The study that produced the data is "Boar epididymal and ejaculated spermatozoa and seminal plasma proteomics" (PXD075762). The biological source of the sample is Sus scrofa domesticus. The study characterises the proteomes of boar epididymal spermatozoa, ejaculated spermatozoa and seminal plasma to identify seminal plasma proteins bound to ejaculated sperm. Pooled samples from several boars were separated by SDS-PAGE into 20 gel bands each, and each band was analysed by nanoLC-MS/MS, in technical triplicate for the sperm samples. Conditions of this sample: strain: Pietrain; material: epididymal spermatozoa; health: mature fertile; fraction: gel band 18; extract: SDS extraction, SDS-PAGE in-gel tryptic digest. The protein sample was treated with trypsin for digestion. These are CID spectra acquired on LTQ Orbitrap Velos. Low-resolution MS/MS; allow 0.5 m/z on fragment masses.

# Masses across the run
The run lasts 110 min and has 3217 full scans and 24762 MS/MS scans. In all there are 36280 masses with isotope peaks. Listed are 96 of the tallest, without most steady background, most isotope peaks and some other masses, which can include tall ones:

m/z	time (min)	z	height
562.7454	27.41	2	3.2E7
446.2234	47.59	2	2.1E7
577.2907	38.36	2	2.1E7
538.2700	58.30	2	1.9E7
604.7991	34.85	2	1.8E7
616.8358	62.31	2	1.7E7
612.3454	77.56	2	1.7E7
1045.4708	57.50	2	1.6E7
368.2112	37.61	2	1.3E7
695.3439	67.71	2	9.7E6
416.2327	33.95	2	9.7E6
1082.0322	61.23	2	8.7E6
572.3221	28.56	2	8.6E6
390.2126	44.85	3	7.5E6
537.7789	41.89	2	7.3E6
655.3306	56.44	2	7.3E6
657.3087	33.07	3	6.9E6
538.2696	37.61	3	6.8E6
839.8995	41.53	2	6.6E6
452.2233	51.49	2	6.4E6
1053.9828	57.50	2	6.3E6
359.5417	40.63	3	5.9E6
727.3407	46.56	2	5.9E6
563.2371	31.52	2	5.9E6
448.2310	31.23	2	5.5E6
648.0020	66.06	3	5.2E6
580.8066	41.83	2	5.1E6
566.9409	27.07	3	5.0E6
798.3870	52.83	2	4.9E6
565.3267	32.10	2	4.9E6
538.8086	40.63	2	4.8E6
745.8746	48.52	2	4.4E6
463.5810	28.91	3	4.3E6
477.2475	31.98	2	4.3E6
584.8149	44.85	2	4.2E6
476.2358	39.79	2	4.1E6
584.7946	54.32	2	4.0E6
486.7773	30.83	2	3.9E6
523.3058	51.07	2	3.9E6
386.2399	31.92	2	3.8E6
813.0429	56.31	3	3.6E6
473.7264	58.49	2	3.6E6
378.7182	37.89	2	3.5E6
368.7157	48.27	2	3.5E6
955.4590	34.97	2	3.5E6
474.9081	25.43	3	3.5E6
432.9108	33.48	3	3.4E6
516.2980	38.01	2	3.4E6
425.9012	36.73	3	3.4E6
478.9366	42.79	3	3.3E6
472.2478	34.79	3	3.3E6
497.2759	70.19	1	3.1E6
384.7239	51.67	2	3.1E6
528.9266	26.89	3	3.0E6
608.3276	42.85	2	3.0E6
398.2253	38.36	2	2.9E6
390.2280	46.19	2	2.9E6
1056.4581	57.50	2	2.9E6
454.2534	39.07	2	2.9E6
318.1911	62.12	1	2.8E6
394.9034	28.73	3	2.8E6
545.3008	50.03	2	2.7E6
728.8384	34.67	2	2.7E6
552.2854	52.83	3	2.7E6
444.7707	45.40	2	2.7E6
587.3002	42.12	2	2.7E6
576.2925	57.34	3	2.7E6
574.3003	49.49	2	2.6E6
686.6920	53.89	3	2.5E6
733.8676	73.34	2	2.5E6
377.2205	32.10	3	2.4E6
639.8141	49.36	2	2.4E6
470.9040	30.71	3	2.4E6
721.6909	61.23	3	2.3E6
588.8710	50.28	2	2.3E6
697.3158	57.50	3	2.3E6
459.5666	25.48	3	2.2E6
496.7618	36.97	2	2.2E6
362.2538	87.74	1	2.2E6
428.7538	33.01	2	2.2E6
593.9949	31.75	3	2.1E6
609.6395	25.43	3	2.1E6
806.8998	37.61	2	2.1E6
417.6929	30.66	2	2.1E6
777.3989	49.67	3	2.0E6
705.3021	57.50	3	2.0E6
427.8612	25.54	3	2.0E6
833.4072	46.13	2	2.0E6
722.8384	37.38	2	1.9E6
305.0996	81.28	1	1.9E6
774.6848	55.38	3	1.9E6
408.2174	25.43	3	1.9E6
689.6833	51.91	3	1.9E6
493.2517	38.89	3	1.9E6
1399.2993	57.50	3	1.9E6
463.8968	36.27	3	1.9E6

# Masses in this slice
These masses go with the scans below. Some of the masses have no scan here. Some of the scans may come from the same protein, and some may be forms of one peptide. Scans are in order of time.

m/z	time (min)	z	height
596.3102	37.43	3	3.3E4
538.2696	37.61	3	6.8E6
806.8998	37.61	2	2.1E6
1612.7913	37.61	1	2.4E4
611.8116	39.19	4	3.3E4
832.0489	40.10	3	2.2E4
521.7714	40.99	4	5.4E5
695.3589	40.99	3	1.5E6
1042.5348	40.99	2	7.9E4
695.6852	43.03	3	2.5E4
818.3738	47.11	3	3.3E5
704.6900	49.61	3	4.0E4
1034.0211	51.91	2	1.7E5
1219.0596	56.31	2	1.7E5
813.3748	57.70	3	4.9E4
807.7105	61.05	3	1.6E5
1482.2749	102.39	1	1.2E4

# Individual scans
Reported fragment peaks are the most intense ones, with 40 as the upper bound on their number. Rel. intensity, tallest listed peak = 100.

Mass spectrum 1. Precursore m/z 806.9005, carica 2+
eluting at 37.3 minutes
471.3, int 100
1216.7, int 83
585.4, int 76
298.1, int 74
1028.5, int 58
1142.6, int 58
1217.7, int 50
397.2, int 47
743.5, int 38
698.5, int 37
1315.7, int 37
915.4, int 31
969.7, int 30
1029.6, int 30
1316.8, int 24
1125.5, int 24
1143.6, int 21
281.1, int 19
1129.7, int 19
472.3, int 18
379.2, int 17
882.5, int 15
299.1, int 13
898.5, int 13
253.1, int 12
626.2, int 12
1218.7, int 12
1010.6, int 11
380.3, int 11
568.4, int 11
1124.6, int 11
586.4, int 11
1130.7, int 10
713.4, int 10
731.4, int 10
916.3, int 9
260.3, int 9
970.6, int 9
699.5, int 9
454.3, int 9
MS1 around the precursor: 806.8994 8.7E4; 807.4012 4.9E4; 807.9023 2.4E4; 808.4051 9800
Proposed sequence: C[+57.0215]HVSC[+57.0215]SALLNPNLK
Chance of being right: 99%
Fragment matches:
471.3, int 100 [y4]
1216.7, int 83 [y11]
585.4, int 76 [y5]
298.1, int 74 [b2]
1028.5, int 58 [b9]
1142.6, int 58 [b10]
1217.7, int 50 [y11 M+1]
397.2, int 47 [b3]
743.5, int 38 [unknown]
698.5, int 37 [y6]
1315.7, int 37 [y12]
915.4, int 31 [b8]
969.7, int 30 [y9]
1029.6, int 30 [b9 M+1]
1316.8, int 24 [y12 M+1]
1125.5, int 24 [b10-NH3]
1143.6, int 21 [b10 M+1]
281.1, int 19 [b2-NH3]
1129.7, int 19 [y10]
472.3, int 18 [y4 M+1]
379.2, int 17 [b3-H2O]
882.5, int 15 [y8]
299.1, int 13 [unknown]
898.5, int 13 [unknown]
253.1, int 12 [unknown]
626.2, int 12 [b5-H2O]
1218.7, int 12 [unknown]
1010.6, int 11 [b9-H2O]
380.3, int 11 [unknown]
568.4, int 11 [unknown]
1124.6, int 11 [b10-H2O]
586.4, int 11 [y5 M+1]
1130.7, int 10 [y10 M+1]
713.4, int 10 [b6-H2O]
731.4, int 10 [b6]
916.3, int 9 [b8 M+1]
260.3, int 9 [y2]
970.6, int 9 [y9 M+1]
699.5, int 9 [y6 M+1]
454.3, int 9 [y4-NH3]

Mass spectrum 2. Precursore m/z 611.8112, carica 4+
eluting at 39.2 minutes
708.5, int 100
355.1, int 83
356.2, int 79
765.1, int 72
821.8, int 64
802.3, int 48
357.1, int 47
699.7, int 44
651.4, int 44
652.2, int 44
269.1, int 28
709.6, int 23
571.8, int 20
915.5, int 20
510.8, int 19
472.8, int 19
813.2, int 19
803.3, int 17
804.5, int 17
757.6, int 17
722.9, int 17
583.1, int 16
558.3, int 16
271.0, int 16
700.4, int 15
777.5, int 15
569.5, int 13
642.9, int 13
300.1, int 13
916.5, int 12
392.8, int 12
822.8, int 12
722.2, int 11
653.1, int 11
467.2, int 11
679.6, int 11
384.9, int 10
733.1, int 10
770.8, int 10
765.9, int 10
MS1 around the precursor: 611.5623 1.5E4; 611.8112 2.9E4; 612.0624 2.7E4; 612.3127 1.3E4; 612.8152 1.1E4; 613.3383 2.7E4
Proposed sequence: C[+57.0215]HVSC[+57.0215]SALLNPNLKETIKC[+57.0215]AK picked at isotope +1
Chance of being right: 90%
Fragment matches:
708.5, int 100 [y12++]
355.1, int 83 [unknown]
356.2, int 79 [unknown]
765.1, int 72 [y13++]
821.8, int 64 [y14++]
802.3, int 48 [b7]
357.1, int 47 [unknown]
699.7, int 44 [unknown]
651.4, int 44 [y11++]
652.2, int 44 [unknown]
269.1, int 28 [unknown]
709.6, int 23 [unknown]
571.8, int 20 [b10++ or y15+++]
915.5, int 20 [b8]
510.8, int 19 [unknown]
472.8, int 19 [y12+++]
813.2, int 19 [unknown]
803.3, int 17 [b7 M+1]
804.5, int 17 [unknown]
757.6, int 17 [unknown]
722.9, int 17 [unknown]
583.1, int 16 [unknown]
558.3, int 16 [unknown]
271.0, int 16 [unknown]
700.4, int 15 [unknown]
777.5, int 15 [unknown]
569.5, int 13 [unknown]
642.9, int 13 [unknown]
300.1, int 13 [unknown]
916.5, int 12 [b8 M+1]
392.8, int 12 [unknown]
822.8, int 12 [unknown]
722.2, int 11 [unknown]
653.1, int 11 [unknown]
467.2, int 11 [unknown]
679.6, int 11 [unknown]
384.9, int 10 [unknown]
733.1, int 10 [unknown]
770.8, int 10 [unknown]
765.9, int 10 [unknown]

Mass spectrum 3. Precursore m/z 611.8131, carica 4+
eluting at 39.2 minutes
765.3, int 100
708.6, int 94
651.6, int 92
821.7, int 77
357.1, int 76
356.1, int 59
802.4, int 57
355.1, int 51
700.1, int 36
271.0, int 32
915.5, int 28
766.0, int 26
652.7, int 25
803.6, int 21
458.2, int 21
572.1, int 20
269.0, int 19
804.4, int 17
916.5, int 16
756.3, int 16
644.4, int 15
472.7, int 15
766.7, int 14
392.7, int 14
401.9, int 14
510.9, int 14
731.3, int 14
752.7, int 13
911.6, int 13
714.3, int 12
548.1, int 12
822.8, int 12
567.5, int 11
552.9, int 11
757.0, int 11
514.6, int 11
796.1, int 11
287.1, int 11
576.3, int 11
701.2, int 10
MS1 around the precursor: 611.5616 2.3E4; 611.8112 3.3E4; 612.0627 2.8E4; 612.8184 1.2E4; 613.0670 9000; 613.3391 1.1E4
Proposed sequence: C[+57.0215]HVSC[+57.0215]SALLNPNLKETIKC[+57.0215]AK picked at isotope +1
Chance of being right: 90%
Fragment matches:
765.3, int 100 [y13++]
708.6, int 94 [y12++]
651.6, int 92 [y11++]
821.7, int 77 [y14++]
357.1, int 76 [unknown]
356.1, int 59 [unknown]
802.4, int 57 [b7]
355.1, int 51 [unknown]
700.1, int 36 [unknown]
271.0, int 32 [unknown]
915.5, int 28 [b8]
766.0, int 26 [unknown]
652.7, int 25 [unknown]
803.6, int 21 [b7 M+1]
458.2, int 21 [b8++]
572.1, int 20 [b10++ or y15+++]
269.0, int 19 [unknown]
804.4, int 17 [unknown]
916.5, int 16 [b8 M+1]
756.3, int 16 [unknown]
644.4, int 15 [b5]
472.7, int 15 [unknown]
766.7, int 14 [b20+++]
392.7, int 14 [unknown]
401.9, int 14 [b7++]
510.9, int 14 [unknown]
731.3, int 14 [b6]
752.7, int 13 [unknown]
911.6, int 13 [unknown]
714.3, int 12 [unknown]
548.1, int 12 [unknown]
822.8, int 12 [unknown]
567.5, int 11 [unknown]
552.9, int 11 [unknown]
757.0, int 11 [unknown]
514.6, int 11 [unknown]
796.1, int 11 [unknown]
287.1, int 11 [unknown]
576.3, int 11 [unknown]
701.2, int 10 [unknown]

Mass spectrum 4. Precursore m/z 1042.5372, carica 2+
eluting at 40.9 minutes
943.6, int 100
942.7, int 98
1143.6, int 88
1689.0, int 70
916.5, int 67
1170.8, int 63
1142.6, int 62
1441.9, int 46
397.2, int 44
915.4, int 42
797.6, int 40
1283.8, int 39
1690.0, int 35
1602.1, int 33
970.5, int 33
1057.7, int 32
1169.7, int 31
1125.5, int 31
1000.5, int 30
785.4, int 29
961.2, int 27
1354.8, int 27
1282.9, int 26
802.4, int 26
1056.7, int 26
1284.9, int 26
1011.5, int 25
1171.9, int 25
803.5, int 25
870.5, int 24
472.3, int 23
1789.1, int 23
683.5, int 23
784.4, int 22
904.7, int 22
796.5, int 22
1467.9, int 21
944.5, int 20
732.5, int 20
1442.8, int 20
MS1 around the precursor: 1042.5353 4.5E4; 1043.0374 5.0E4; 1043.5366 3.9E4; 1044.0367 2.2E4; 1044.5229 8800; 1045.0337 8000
Against scan 1, the neutral mass is about 471.27 Da heavier. Recurring here: that scan's b3, b8 and b10. Moved by the same mass: that scan's y4 to 942.7 (y8 here), y5 to 1056.7 (y9 here), y6 to 1169.7 (y10 here).
Proposed sequence: C[+57.0215]HVSC[+57.0215]SALLNPNLKETIK
Chance of being right: 90%
Fragment matches:
943.6, int 100 [unknown]
942.7, int 98 [y8]
1143.6, int 88 [unknown]
1689.0, int 70 [unknown]
916.5, int 67 [unknown]
1170.8, int 63 [unknown]
1142.6, int 62 [b10]
1441.9, int 46 [unknown]
397.2, int 44 [b3]
915.4, int 42 [b8]
797.6, int 40 [unknown]
1283.8, int 39 [unknown]
1690.0, int 35 [unknown]
1602.1, int 33 [unknown]
970.5, int 33 [unknown]
1057.7, int 32 [unknown]
1169.7, int 31 [y10]
1125.5, int 31 [unknown]
1000.5, int 30 [unknown]
785.4, int 29 [b7-NH3]
961.2, int 27 [unknown]
1354.8, int 27 [unknown]
1282.9, int 26 [y11]
802.4, int 26 [b7]
1056.7, int 26 [y9]
1284.9, int 26 [unknown]
1011.5, int 25 [b9-NH3]
1171.9, int 25 [unknown]
803.5, int 25 [unknown]
870.5, int 24 [unknown]
472.3, int 23 [y4-H2O]
1789.1, int 23 [unknown]
683.5, int 23 [unknown]
784.4, int 22 [b7-H2O]
904.7, int 22 [unknown]
796.5, int 22 [unknown]
1467.9, int 21 [unknown]
944.5, int 20 [unknown]
732.5, int 20 [unknown]
1442.8, int 20 [unknown]

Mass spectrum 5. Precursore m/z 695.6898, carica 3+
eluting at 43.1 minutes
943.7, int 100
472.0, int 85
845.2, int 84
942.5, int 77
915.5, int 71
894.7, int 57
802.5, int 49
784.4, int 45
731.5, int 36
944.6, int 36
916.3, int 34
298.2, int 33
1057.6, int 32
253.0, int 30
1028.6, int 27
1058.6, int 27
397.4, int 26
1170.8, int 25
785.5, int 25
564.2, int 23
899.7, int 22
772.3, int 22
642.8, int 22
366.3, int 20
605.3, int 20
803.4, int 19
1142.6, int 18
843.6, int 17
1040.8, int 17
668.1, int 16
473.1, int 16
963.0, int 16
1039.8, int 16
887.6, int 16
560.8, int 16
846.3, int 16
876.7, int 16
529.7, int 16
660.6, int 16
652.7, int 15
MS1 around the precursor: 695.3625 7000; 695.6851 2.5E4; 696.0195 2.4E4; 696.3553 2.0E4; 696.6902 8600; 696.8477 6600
Compared with scan 4, this peptide measures about 0.99 Da heavier. Shared peaks include scan 4's b3, b7, b8 and b10.
Proposed sequence: C[+57.0215]HVSC[+57.0215]SALLNPN[+0.9840]LKETIK
Chance of being right: 98%
Fragment matches:
943.7, int 100 [y8]
472.0, int 85 [unknown]
845.2, int 84 [y15++]
942.5, int 77 [unknown]
915.5, int 71 [b8]
894.7, int 57 [y16++]
802.5, int 49 [b7]
784.4, int 45 [b7-H2O]
731.5, int 36 [y6]
944.6, int 36 [y8 M+1]
916.3, int 34 [b8 M+1]
298.2, int 33 [b2]
1057.6, int 32 [y9]
253.0, int 30 [unknown]
1028.6, int 27 [b9]
1058.6, int 27 [y9 M+1]
397.4, int 26 [b3]
1170.8, int 25 [y10]
785.5, int 25 [b7-H2O M+1]
564.2, int 23 [unknown]
899.7, int 22 [unknown]
772.3, int 22 [unknown]
642.8, int 22 [y11++ or y17+++]
366.3, int 20 [b6++ or y6++]
605.3, int 20 [unknown]
803.4, int 19 [b7 M+1]
1142.6, int 18 [b10]
843.6, int 17 [unknown]
1040.8, int 17 [unknown]
668.1, int 16 [unknown]
473.1, int 16 [unknown]
963.0, int 16 [y17++]
1039.8, int 16 [unknown]
887.6, int 16 [unknown]
560.8, int 16 [unknown]
846.3, int 16 [unknown]
876.7, int 16 [unknown]
529.7, int 16 [y9++]
660.6, int 16 [unknown]
652.7, int 15 [unknown]

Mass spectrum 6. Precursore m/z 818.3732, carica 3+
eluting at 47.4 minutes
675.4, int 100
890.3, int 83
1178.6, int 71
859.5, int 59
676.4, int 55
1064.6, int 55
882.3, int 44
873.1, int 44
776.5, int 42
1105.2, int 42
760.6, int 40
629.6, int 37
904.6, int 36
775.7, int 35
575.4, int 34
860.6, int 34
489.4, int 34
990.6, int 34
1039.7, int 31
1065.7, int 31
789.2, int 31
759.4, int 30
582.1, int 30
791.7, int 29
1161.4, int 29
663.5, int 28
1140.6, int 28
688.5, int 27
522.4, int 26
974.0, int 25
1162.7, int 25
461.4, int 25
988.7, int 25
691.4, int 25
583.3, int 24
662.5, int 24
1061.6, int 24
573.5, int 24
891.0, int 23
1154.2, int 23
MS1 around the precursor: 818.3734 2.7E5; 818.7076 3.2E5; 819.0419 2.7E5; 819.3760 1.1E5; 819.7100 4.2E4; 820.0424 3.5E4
Proposed sequence: RGMGAW[+31.9898]PSWTLNC[+57.0215]QNSDTLAR
Chance of being right: 50%
Runners-up: RGM[+31.9898]GAWPSWTLNC[+57.0215]QNSDTLAR (confidence 30%); RGMGAWPSW[+31.9898]TLNC[+57.0215]QNSDTLAR (confidence 5%)
Positional isomers that this scan does not fully resolve.
Fragment matches for the leading candidate:
675.4, int 100 [unknown]
890.3, int 83 [unknown]
1178.6, int 71 [y10]
859.5, int 59 [unknown]
676.4, int 55 [unknown]
1064.6, int 55 [y9]
882.3, int 44 [y15++]
873.1, int 44 [unknown]
776.5, int 42 [y7]
1105.2, int 42 [unknown]
760.6, int 40 [unknown]
629.6, int 37 [unknown]
904.6, int 36 [y8]
775.7, int 35 [b13++]
575.4, int 34 [y5]
860.6, int 34 [unknown]
489.4, int 34 [unknown]
990.6, int 34 [unknown]
1039.7, int 31 [unknown]
1065.7, int 31 [y9 M+1]
789.2, int 31 [unknown]
759.4, int 30 [unknown]
582.1, int 30 [b10++]
791.7, int 29 [unknown]
1161.4, int 29 [unknown]
663.5, int 28 [unknown]
1140.6, int 28 [unknown]
688.5, int 27 [unknown]
522.4, int 26 [unknown]
974.0, int 25 [unknown]
1162.7, int 25 [unknown]
461.4, int 25 [unknown]
988.7, int 25 [b17-H2O++]
691.4, int 25 [b6]
583.3, int 24 [unknown]
662.5, int 24 [y6]
1061.6, int 24 [b9]
573.5, int 24 [unknown]
891.0, int 23 [unknown]
1154.2, int 23 [unknown]

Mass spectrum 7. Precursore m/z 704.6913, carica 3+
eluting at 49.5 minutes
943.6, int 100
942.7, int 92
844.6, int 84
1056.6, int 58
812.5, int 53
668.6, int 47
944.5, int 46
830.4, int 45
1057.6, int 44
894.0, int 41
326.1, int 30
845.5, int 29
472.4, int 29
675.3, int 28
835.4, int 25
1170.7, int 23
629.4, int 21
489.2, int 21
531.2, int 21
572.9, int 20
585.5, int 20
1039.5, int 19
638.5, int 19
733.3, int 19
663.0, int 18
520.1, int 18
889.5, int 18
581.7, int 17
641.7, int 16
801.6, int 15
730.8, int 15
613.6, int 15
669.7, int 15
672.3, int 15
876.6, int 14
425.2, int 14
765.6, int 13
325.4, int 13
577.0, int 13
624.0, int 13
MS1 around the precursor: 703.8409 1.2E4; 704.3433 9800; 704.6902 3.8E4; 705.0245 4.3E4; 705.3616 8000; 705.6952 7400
Against scan 4, the neutral mass is about 27.99 Da heavier. Shared peaks include scan 4's y8. Moved by the same mass: that scan's b3 to 425.2, b7 to 830.4.
Proposed sequence: [+27.9949]-C[+57.0215]HVSC[+57.0215]SALLNPNLKETIK
Chance of being right: 85%
Fragment matches:
943.6, int 100 [unknown]
942.7, int 92 [y8]
844.6, int 84 [y15++]
1056.6, int 58 [b9]
812.5, int 53 [unknown]
668.6, int 47 [y12-H2O++]
944.5, int 46 [unknown]
830.4, int 45 [b7]
1057.6, int 44 [b9 M+1]
894.0, int 41 [y16++]
326.1, int 30 [b2]
845.5, int 29 [y7]
472.4, int 29 [b8++ or y4-H2O]
675.3, int 28 [unknown]
835.4, int 25 [unknown]
1170.7, int 23 [unknown]
629.4, int 21 [unknown]
489.2, int 21 [unknown]
531.2, int 21 [unknown]
572.9, int 20 [unknown]
585.5, int 20 [y10++]
1039.5, int 19 [unknown]
638.5, int 19 [unknown]
733.3, int 19 [unknown]
663.0, int 18 [unknown]
520.1, int 18 [y9-H2O++ or b9-H2O++]
889.5, int 18 [unknown]
581.7, int 17 [unknown]
641.7, int 16 [unknown]
801.6, int 15 [unknown]
730.8, int 15 [unknown]
613.6, int 15 [unknown]
669.7, int 15 [unknown]
672.3, int 15 [b5]
876.6, int 14 [b15++]
425.2, int 14 [b3]
765.6, int 13 [unknown]
325.4, int 13 [unknown]
577.0, int 13 [unknown]
624.0, int 13 [unknown]

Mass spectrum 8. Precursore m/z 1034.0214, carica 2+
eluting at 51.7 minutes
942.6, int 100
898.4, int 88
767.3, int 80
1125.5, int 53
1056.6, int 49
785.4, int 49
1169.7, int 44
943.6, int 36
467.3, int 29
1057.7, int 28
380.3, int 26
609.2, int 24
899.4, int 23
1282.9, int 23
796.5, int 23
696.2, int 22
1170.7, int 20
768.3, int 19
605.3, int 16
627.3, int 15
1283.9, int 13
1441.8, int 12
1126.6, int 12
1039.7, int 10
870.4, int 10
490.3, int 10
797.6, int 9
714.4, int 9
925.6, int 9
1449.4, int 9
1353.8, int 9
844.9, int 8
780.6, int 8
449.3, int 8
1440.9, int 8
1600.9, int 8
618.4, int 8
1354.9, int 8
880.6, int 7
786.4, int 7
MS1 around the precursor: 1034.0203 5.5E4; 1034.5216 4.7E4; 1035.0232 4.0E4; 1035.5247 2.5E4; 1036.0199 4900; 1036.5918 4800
Compared with scan 4, this peptide measures about 17.03 Da lighter. Shared peaks include scan 4's y8, y9, y10 and y11. Shifted by that mass: that scan's b3 to 380.3, b7 to 785.4, b8 to 898.4, b10 to 1125.5.
Proposed sequence: C[+39.9949]HVSC[+57.0215]SALLNPNLKETIK
Chance of being right: 70%
Fragment matches:
942.6, int 100 [y8]
898.4, int 88 [b8]
767.3, int 80 [b7-H2O]
1125.5, int 53 [b10]
1056.6, int 49 [y9]
785.4, int 49 [b7]
1169.7, int 44 [y10]
943.6, int 36 [y8 M+1]
467.3, int 29 [b4]
1057.7, int 28 [y9 M+1]
380.3, int 26 [b3]
609.2, int 24 [b5-H2O]
899.4, int 23 [b8 M+1]
1282.9, int 23 [y11]
796.5, int 23 [unknown]
696.2, int 22 [b6-H2O]
1170.7, int 20 [y10 M+1]
768.3, int 19 [b7-H2O M+1]
605.3, int 16 [unknown]
627.3, int 15 [b5]
1283.9, int 13 [y11 M+1]
1441.8, int 12 [unknown]
1126.6, int 12 [b10 M+1]
1039.7, int 10 [y9-NH3]
870.4, int 10 [a8]
490.3, int 10 [y4]
797.6, int 9 [unknown]
714.4, int 9 [b6]
925.6, int 9 [y8-NH3]
1449.4, int 9 [unknown]
1353.8, int 9 [y12]
844.9, int 8 [y15++ or b15-H2O++]
780.6, int 8 [unknown]
449.3, int 8 [b4-H2O]
1440.9, int 8 [y13]
1600.9, int 8 [y14]
618.4, int 8 [y5]
1354.9, int 8 [y12 M+1]
880.6, int 7 [b8-H2O]
786.4, int 7 [b7 M+1]

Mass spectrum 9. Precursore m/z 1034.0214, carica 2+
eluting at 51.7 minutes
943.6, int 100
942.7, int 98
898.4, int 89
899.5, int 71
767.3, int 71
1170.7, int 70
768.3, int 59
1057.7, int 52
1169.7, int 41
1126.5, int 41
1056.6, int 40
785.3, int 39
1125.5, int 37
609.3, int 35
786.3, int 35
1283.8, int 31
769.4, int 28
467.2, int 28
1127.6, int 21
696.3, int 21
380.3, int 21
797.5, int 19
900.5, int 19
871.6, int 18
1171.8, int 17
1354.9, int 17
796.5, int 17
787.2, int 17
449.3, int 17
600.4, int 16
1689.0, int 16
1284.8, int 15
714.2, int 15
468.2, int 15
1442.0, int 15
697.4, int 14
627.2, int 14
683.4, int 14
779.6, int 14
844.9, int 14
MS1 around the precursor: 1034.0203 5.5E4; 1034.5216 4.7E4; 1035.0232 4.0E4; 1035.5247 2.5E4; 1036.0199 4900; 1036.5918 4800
Proposed sequence: C[+39.9949]HVSC[+57.0215]SALLNPNLKETIK
Chance of being right: 40%
Fragment matches:
943.6, int 100 [unknown]
942.7, int 98 [y8]
898.4, int 89 [b8]
899.5, int 71 [unknown]
767.3, int 71 [b7-H2O]
1170.7, int 70 [unknown]
768.3, int 59 [unknown]
1057.7, int 52 [unknown]
1169.7, int 41 [y10]
1126.5, int 41 [unknown]
1056.6, int 40 [y9]
785.3, int 39 [b7]
1125.5, int 37 [b10]
609.3, int 35 [b5-H2O]
786.3, int 35 [unknown]
1283.8, int 31 [unknown]
769.4, int 28 [unknown]
467.2, int 28 [b4]
1127.6, int 21 [unknown]
696.3, int 21 [b6-H2O]
380.3, int 21 [b3]
797.5, int 19 [unknown]
900.5, int 19 [unknown]
871.6, int 18 [unknown]
1171.8, int 17 [unknown]
1354.9, int 17 [unknown]
796.5, int 17 [unknown]
787.2, int 17 [unknown]
449.3, int 17 [b4-H2O]
600.4, int 16 [y5-H2O]
1689.0, int 16 [unknown]
1284.8, int 15 [unknown]
714.2, int 15 [b6]
468.2, int 15 [unknown]
1442.0, int 15 [unknown]
697.4, int 14 [unknown]
627.2, int 14 [b5]
683.4, int 14 [unknown]
779.6, int 14 [unknown]
844.9, int 14 [y15++ or b15-H2O++]

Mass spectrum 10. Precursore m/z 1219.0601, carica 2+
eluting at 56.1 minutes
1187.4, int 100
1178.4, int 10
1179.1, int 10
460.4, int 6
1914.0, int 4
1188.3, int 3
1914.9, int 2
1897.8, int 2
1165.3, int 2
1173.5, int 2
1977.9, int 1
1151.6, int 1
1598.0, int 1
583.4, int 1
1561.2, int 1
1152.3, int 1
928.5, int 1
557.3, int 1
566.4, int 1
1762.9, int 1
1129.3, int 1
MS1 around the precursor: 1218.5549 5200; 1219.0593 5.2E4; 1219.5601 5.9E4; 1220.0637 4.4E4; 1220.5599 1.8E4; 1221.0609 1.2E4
Proposed sequence: RGM[+15.9949]GAWPSWTLNC[+57.0215]QNSDTLAR
Chance of being right: 60%
Fragment matches:
1187.4, int 100 [unknown]
1178.4, int 10 [y10]
1179.1, int 10 [unknown]
460.4, int 6 [y4]
1914.0, int 4 [unknown]
1188.3, int 3 [unknown]
1914.9, int 2 [unknown]
1897.8, int 2 [unknown]
1165.3, int 2 [unknown]
1173.5, int 2 [unknown]
1977.9, int 1 [b17]
1151.6, int 1 [unknown]
1598.0, int 1 [unknown]
583.4, int 1 [unknown]
1561.2, int 1 [unknown]
1152.3, int 1 [unknown]
928.5, int 1 [unknown]
557.3, int 1 [y5-H2O]
566.4, int 1 [unknown]
1762.9, int 1 [unknown]
1129.3, int 1 [unknown]

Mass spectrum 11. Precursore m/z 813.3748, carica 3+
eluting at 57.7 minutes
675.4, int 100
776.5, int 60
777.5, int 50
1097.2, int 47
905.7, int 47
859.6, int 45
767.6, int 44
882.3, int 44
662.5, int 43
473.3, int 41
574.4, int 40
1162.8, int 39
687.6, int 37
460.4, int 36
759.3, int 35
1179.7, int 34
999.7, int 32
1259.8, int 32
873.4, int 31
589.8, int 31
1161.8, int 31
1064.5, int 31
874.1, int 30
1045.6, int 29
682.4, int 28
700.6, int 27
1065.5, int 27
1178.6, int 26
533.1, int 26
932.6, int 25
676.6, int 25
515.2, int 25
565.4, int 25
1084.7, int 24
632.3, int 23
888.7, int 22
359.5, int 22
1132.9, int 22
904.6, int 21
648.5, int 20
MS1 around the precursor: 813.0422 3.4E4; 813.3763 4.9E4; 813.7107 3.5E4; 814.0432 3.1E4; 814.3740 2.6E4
Proposed sequence: RGM[+15.9949]GAWPSWTLNC[+57.0215]QNSDTLAR picked at isotope +1
Chance of being right: 35%
Runners-up: RGM[+15.9949]GAWPSWTLNC[+57.0215]QN[+0.9840]SDTLAR (confidence 15%); RGM[+15.9949]GAWPSWTLN[+0.9840]C[+57.0215]QNSDTLAR (confidence 15%); RGM[+15.9949]GAWPSWTLNC[+57.0215]Q[+0.9840]NSDTLAR (confidence 10%)
Fragment matches for the leading candidate:
675.4, int 100 [b6]
776.5, int 60 [y7]
777.5, int 50 [unknown]
1097.2, int 47 [unknown]
905.7, int 47 [unknown]
859.6, int 45 [b8]
767.6, int 44 [b13++]
882.3, int 44 [y15++]
662.5, int 43 [y6]
473.3, int 41 [unknown]
574.4, int 40 [unknown]
1162.8, int 39 [unknown]
687.6, int 37 [b12++]
460.4, int 36 [y4]
759.3, int 35 [unknown]
1179.7, int 34 [unknown]
999.7, int 32 [unknown]
1259.8, int 32 [b11]
873.4, int 31 [unknown]
589.8, int 31 [y10++]
1161.8, int 31 [unknown]
1064.5, int 31 [y9]
874.1, int 30 [unknown]
1045.6, int 29 [b9]
682.4, int 28 [unknown]
700.6, int 27 [unknown]
1065.5, int 27 [unknown]
1178.6, int 26 [y10]
533.1, int 26 [y9++]
932.6, int 25 [unknown]
676.6, int 25 [b6 M+1]
515.2, int 25 [unknown]
565.4, int 25 [unknown]
1084.7, int 24 [unknown]
632.3, int 23 [unknown]
888.7, int 22 [b15++]
359.5, int 22 [y3]
1132.9, int 22 [unknown]
904.6, int 21 [y8]
648.5, int 20 [unknown]

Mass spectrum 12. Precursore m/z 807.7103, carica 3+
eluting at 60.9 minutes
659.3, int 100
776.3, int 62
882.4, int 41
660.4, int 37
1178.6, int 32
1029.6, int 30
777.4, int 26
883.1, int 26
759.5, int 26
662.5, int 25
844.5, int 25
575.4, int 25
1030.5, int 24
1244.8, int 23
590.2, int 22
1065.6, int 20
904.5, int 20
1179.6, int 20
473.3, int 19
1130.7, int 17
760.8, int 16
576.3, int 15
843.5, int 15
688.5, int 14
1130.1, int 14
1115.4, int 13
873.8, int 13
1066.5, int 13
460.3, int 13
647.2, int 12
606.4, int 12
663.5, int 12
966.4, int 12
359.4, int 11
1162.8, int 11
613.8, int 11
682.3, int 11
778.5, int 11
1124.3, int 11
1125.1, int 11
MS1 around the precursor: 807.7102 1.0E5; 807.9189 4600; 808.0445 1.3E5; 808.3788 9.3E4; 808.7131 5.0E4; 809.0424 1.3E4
Proposed sequence: RGMGAWPSWTLNC[+57.0215]QNSDTLAR
Chance of being right: 99%
Fragment matches:
659.3, int 100 [b6]
776.3, int 62 [y7]
882.4, int 41 [y15++]
660.4, int 37 [b6 M+1]
1178.6, int 32 [y10]
1029.6, int 30 [b9]
777.4, int 26 [y7 M+1]
883.1, int 26 [unknown]
759.5, int 26 [b13++]
662.5, int 25 [y6]
844.5, int 25 [unknown]
575.4, int 25 [y5]
1030.5, int 24 [b9 M+1]
1244.8, int 23 [unknown]
590.2, int 22 [y10++]
1065.6, int 20 [unknown]
904.5, int 20 [y8]
1179.6, int 20 [y10 M+1]
473.3, int 19 [b5]
1130.7, int 17 [b10]
760.8, int 16 [unknown]
576.3, int 15 [unknown]
843.5, int 15 [b8]
688.5, int 14 [unknown]
1130.1, int 14 [unknown]
1115.4, int 13 [unknown]
873.8, int 13 [unknown]
1066.5, int 13 [unknown]
460.3, int 13 [y4]
647.2, int 12 [unknown]
606.4, int 12 [unknown]
663.5, int 12 [y6 M+1]
966.4, int 12 [unknown]
359.4, int 11 [y3]
1162.8, int 11 [unknown]
613.8, int 11 [unknown]
682.3, int 11 [unknown]
778.5, int 11 [unknown]
1124.3, int 11 [b20++ or y20-H2O++]
1125.1, int 11 [unknown]

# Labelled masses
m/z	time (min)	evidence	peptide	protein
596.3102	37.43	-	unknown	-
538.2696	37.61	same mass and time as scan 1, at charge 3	C[+57.0215]HVSC[+57.0215]SALLNPNLK	LYZL4
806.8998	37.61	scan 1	C[+57.0215]HVSC[+57.0215]SALLNPNLK	LYZL4
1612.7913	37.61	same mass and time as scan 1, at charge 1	C[+57.0215]HVSC[+57.0215]SALLNPNLK	LYZL4
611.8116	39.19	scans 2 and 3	C[+57.0215]HVSC[+57.0215]SALLNPNLKETIKC[+57.0215]AK picked at isotope +1	LYZL4
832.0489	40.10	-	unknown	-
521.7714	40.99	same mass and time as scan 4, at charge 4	C[+57.0215]HVSC[+57.0215]SALLNPNLKETIK	LYZL4
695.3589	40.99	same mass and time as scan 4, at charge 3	C[+57.0215]HVSC[+57.0215]SALLNPNLKETIK	LYZL4
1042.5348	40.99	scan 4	C[+57.0215]HVSC[+57.0215]SALLNPNLKETIK	LYZL4
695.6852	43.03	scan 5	C[+57.0215]HVSC[+57.0215]SALLNPN[+0.9840]LKETIK	LYZL4
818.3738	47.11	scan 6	RGMGAW[+31.9898]PSWTLNC[+57.0215]QNSDTLAR (site uncertain)	LYZL4
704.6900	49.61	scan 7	[+27.9949]-C[+57.0215]HVSC[+57.0215]SALLNPNLKETIK	LYZL4
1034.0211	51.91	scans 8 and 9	C[+39.9949]HVSC[+57.0215]SALLNPNLKETIK (uncertain)	LYZL4, if the peptide is right
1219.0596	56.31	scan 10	RGM[+15.9949]GAWPSWTLNC[+57.0215]QNSDTLAR (uncertain)	LYZL4, if the peptide is right
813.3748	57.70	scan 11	RGM[+15.9949]GAWPSWTLNC[+57.0215]QNSDTLAR picked at isotope +1 (only a guess)	LYZL4, if the peptide is right
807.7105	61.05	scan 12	RGMGAWPSWTLNC[+57.0215]QNSDTLAR	LYZL4
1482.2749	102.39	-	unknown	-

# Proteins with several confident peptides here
- Scans 1, 2, 3, 4, 5, 6, 7 and 12: 4 peptides of Lysozyme like 4 (LYZL4, A0A8D1GZ77). These scans cover residues 91-111 and 118-138 of its 145 residues. Scans 8, 9, 10 and 11 may belong here too.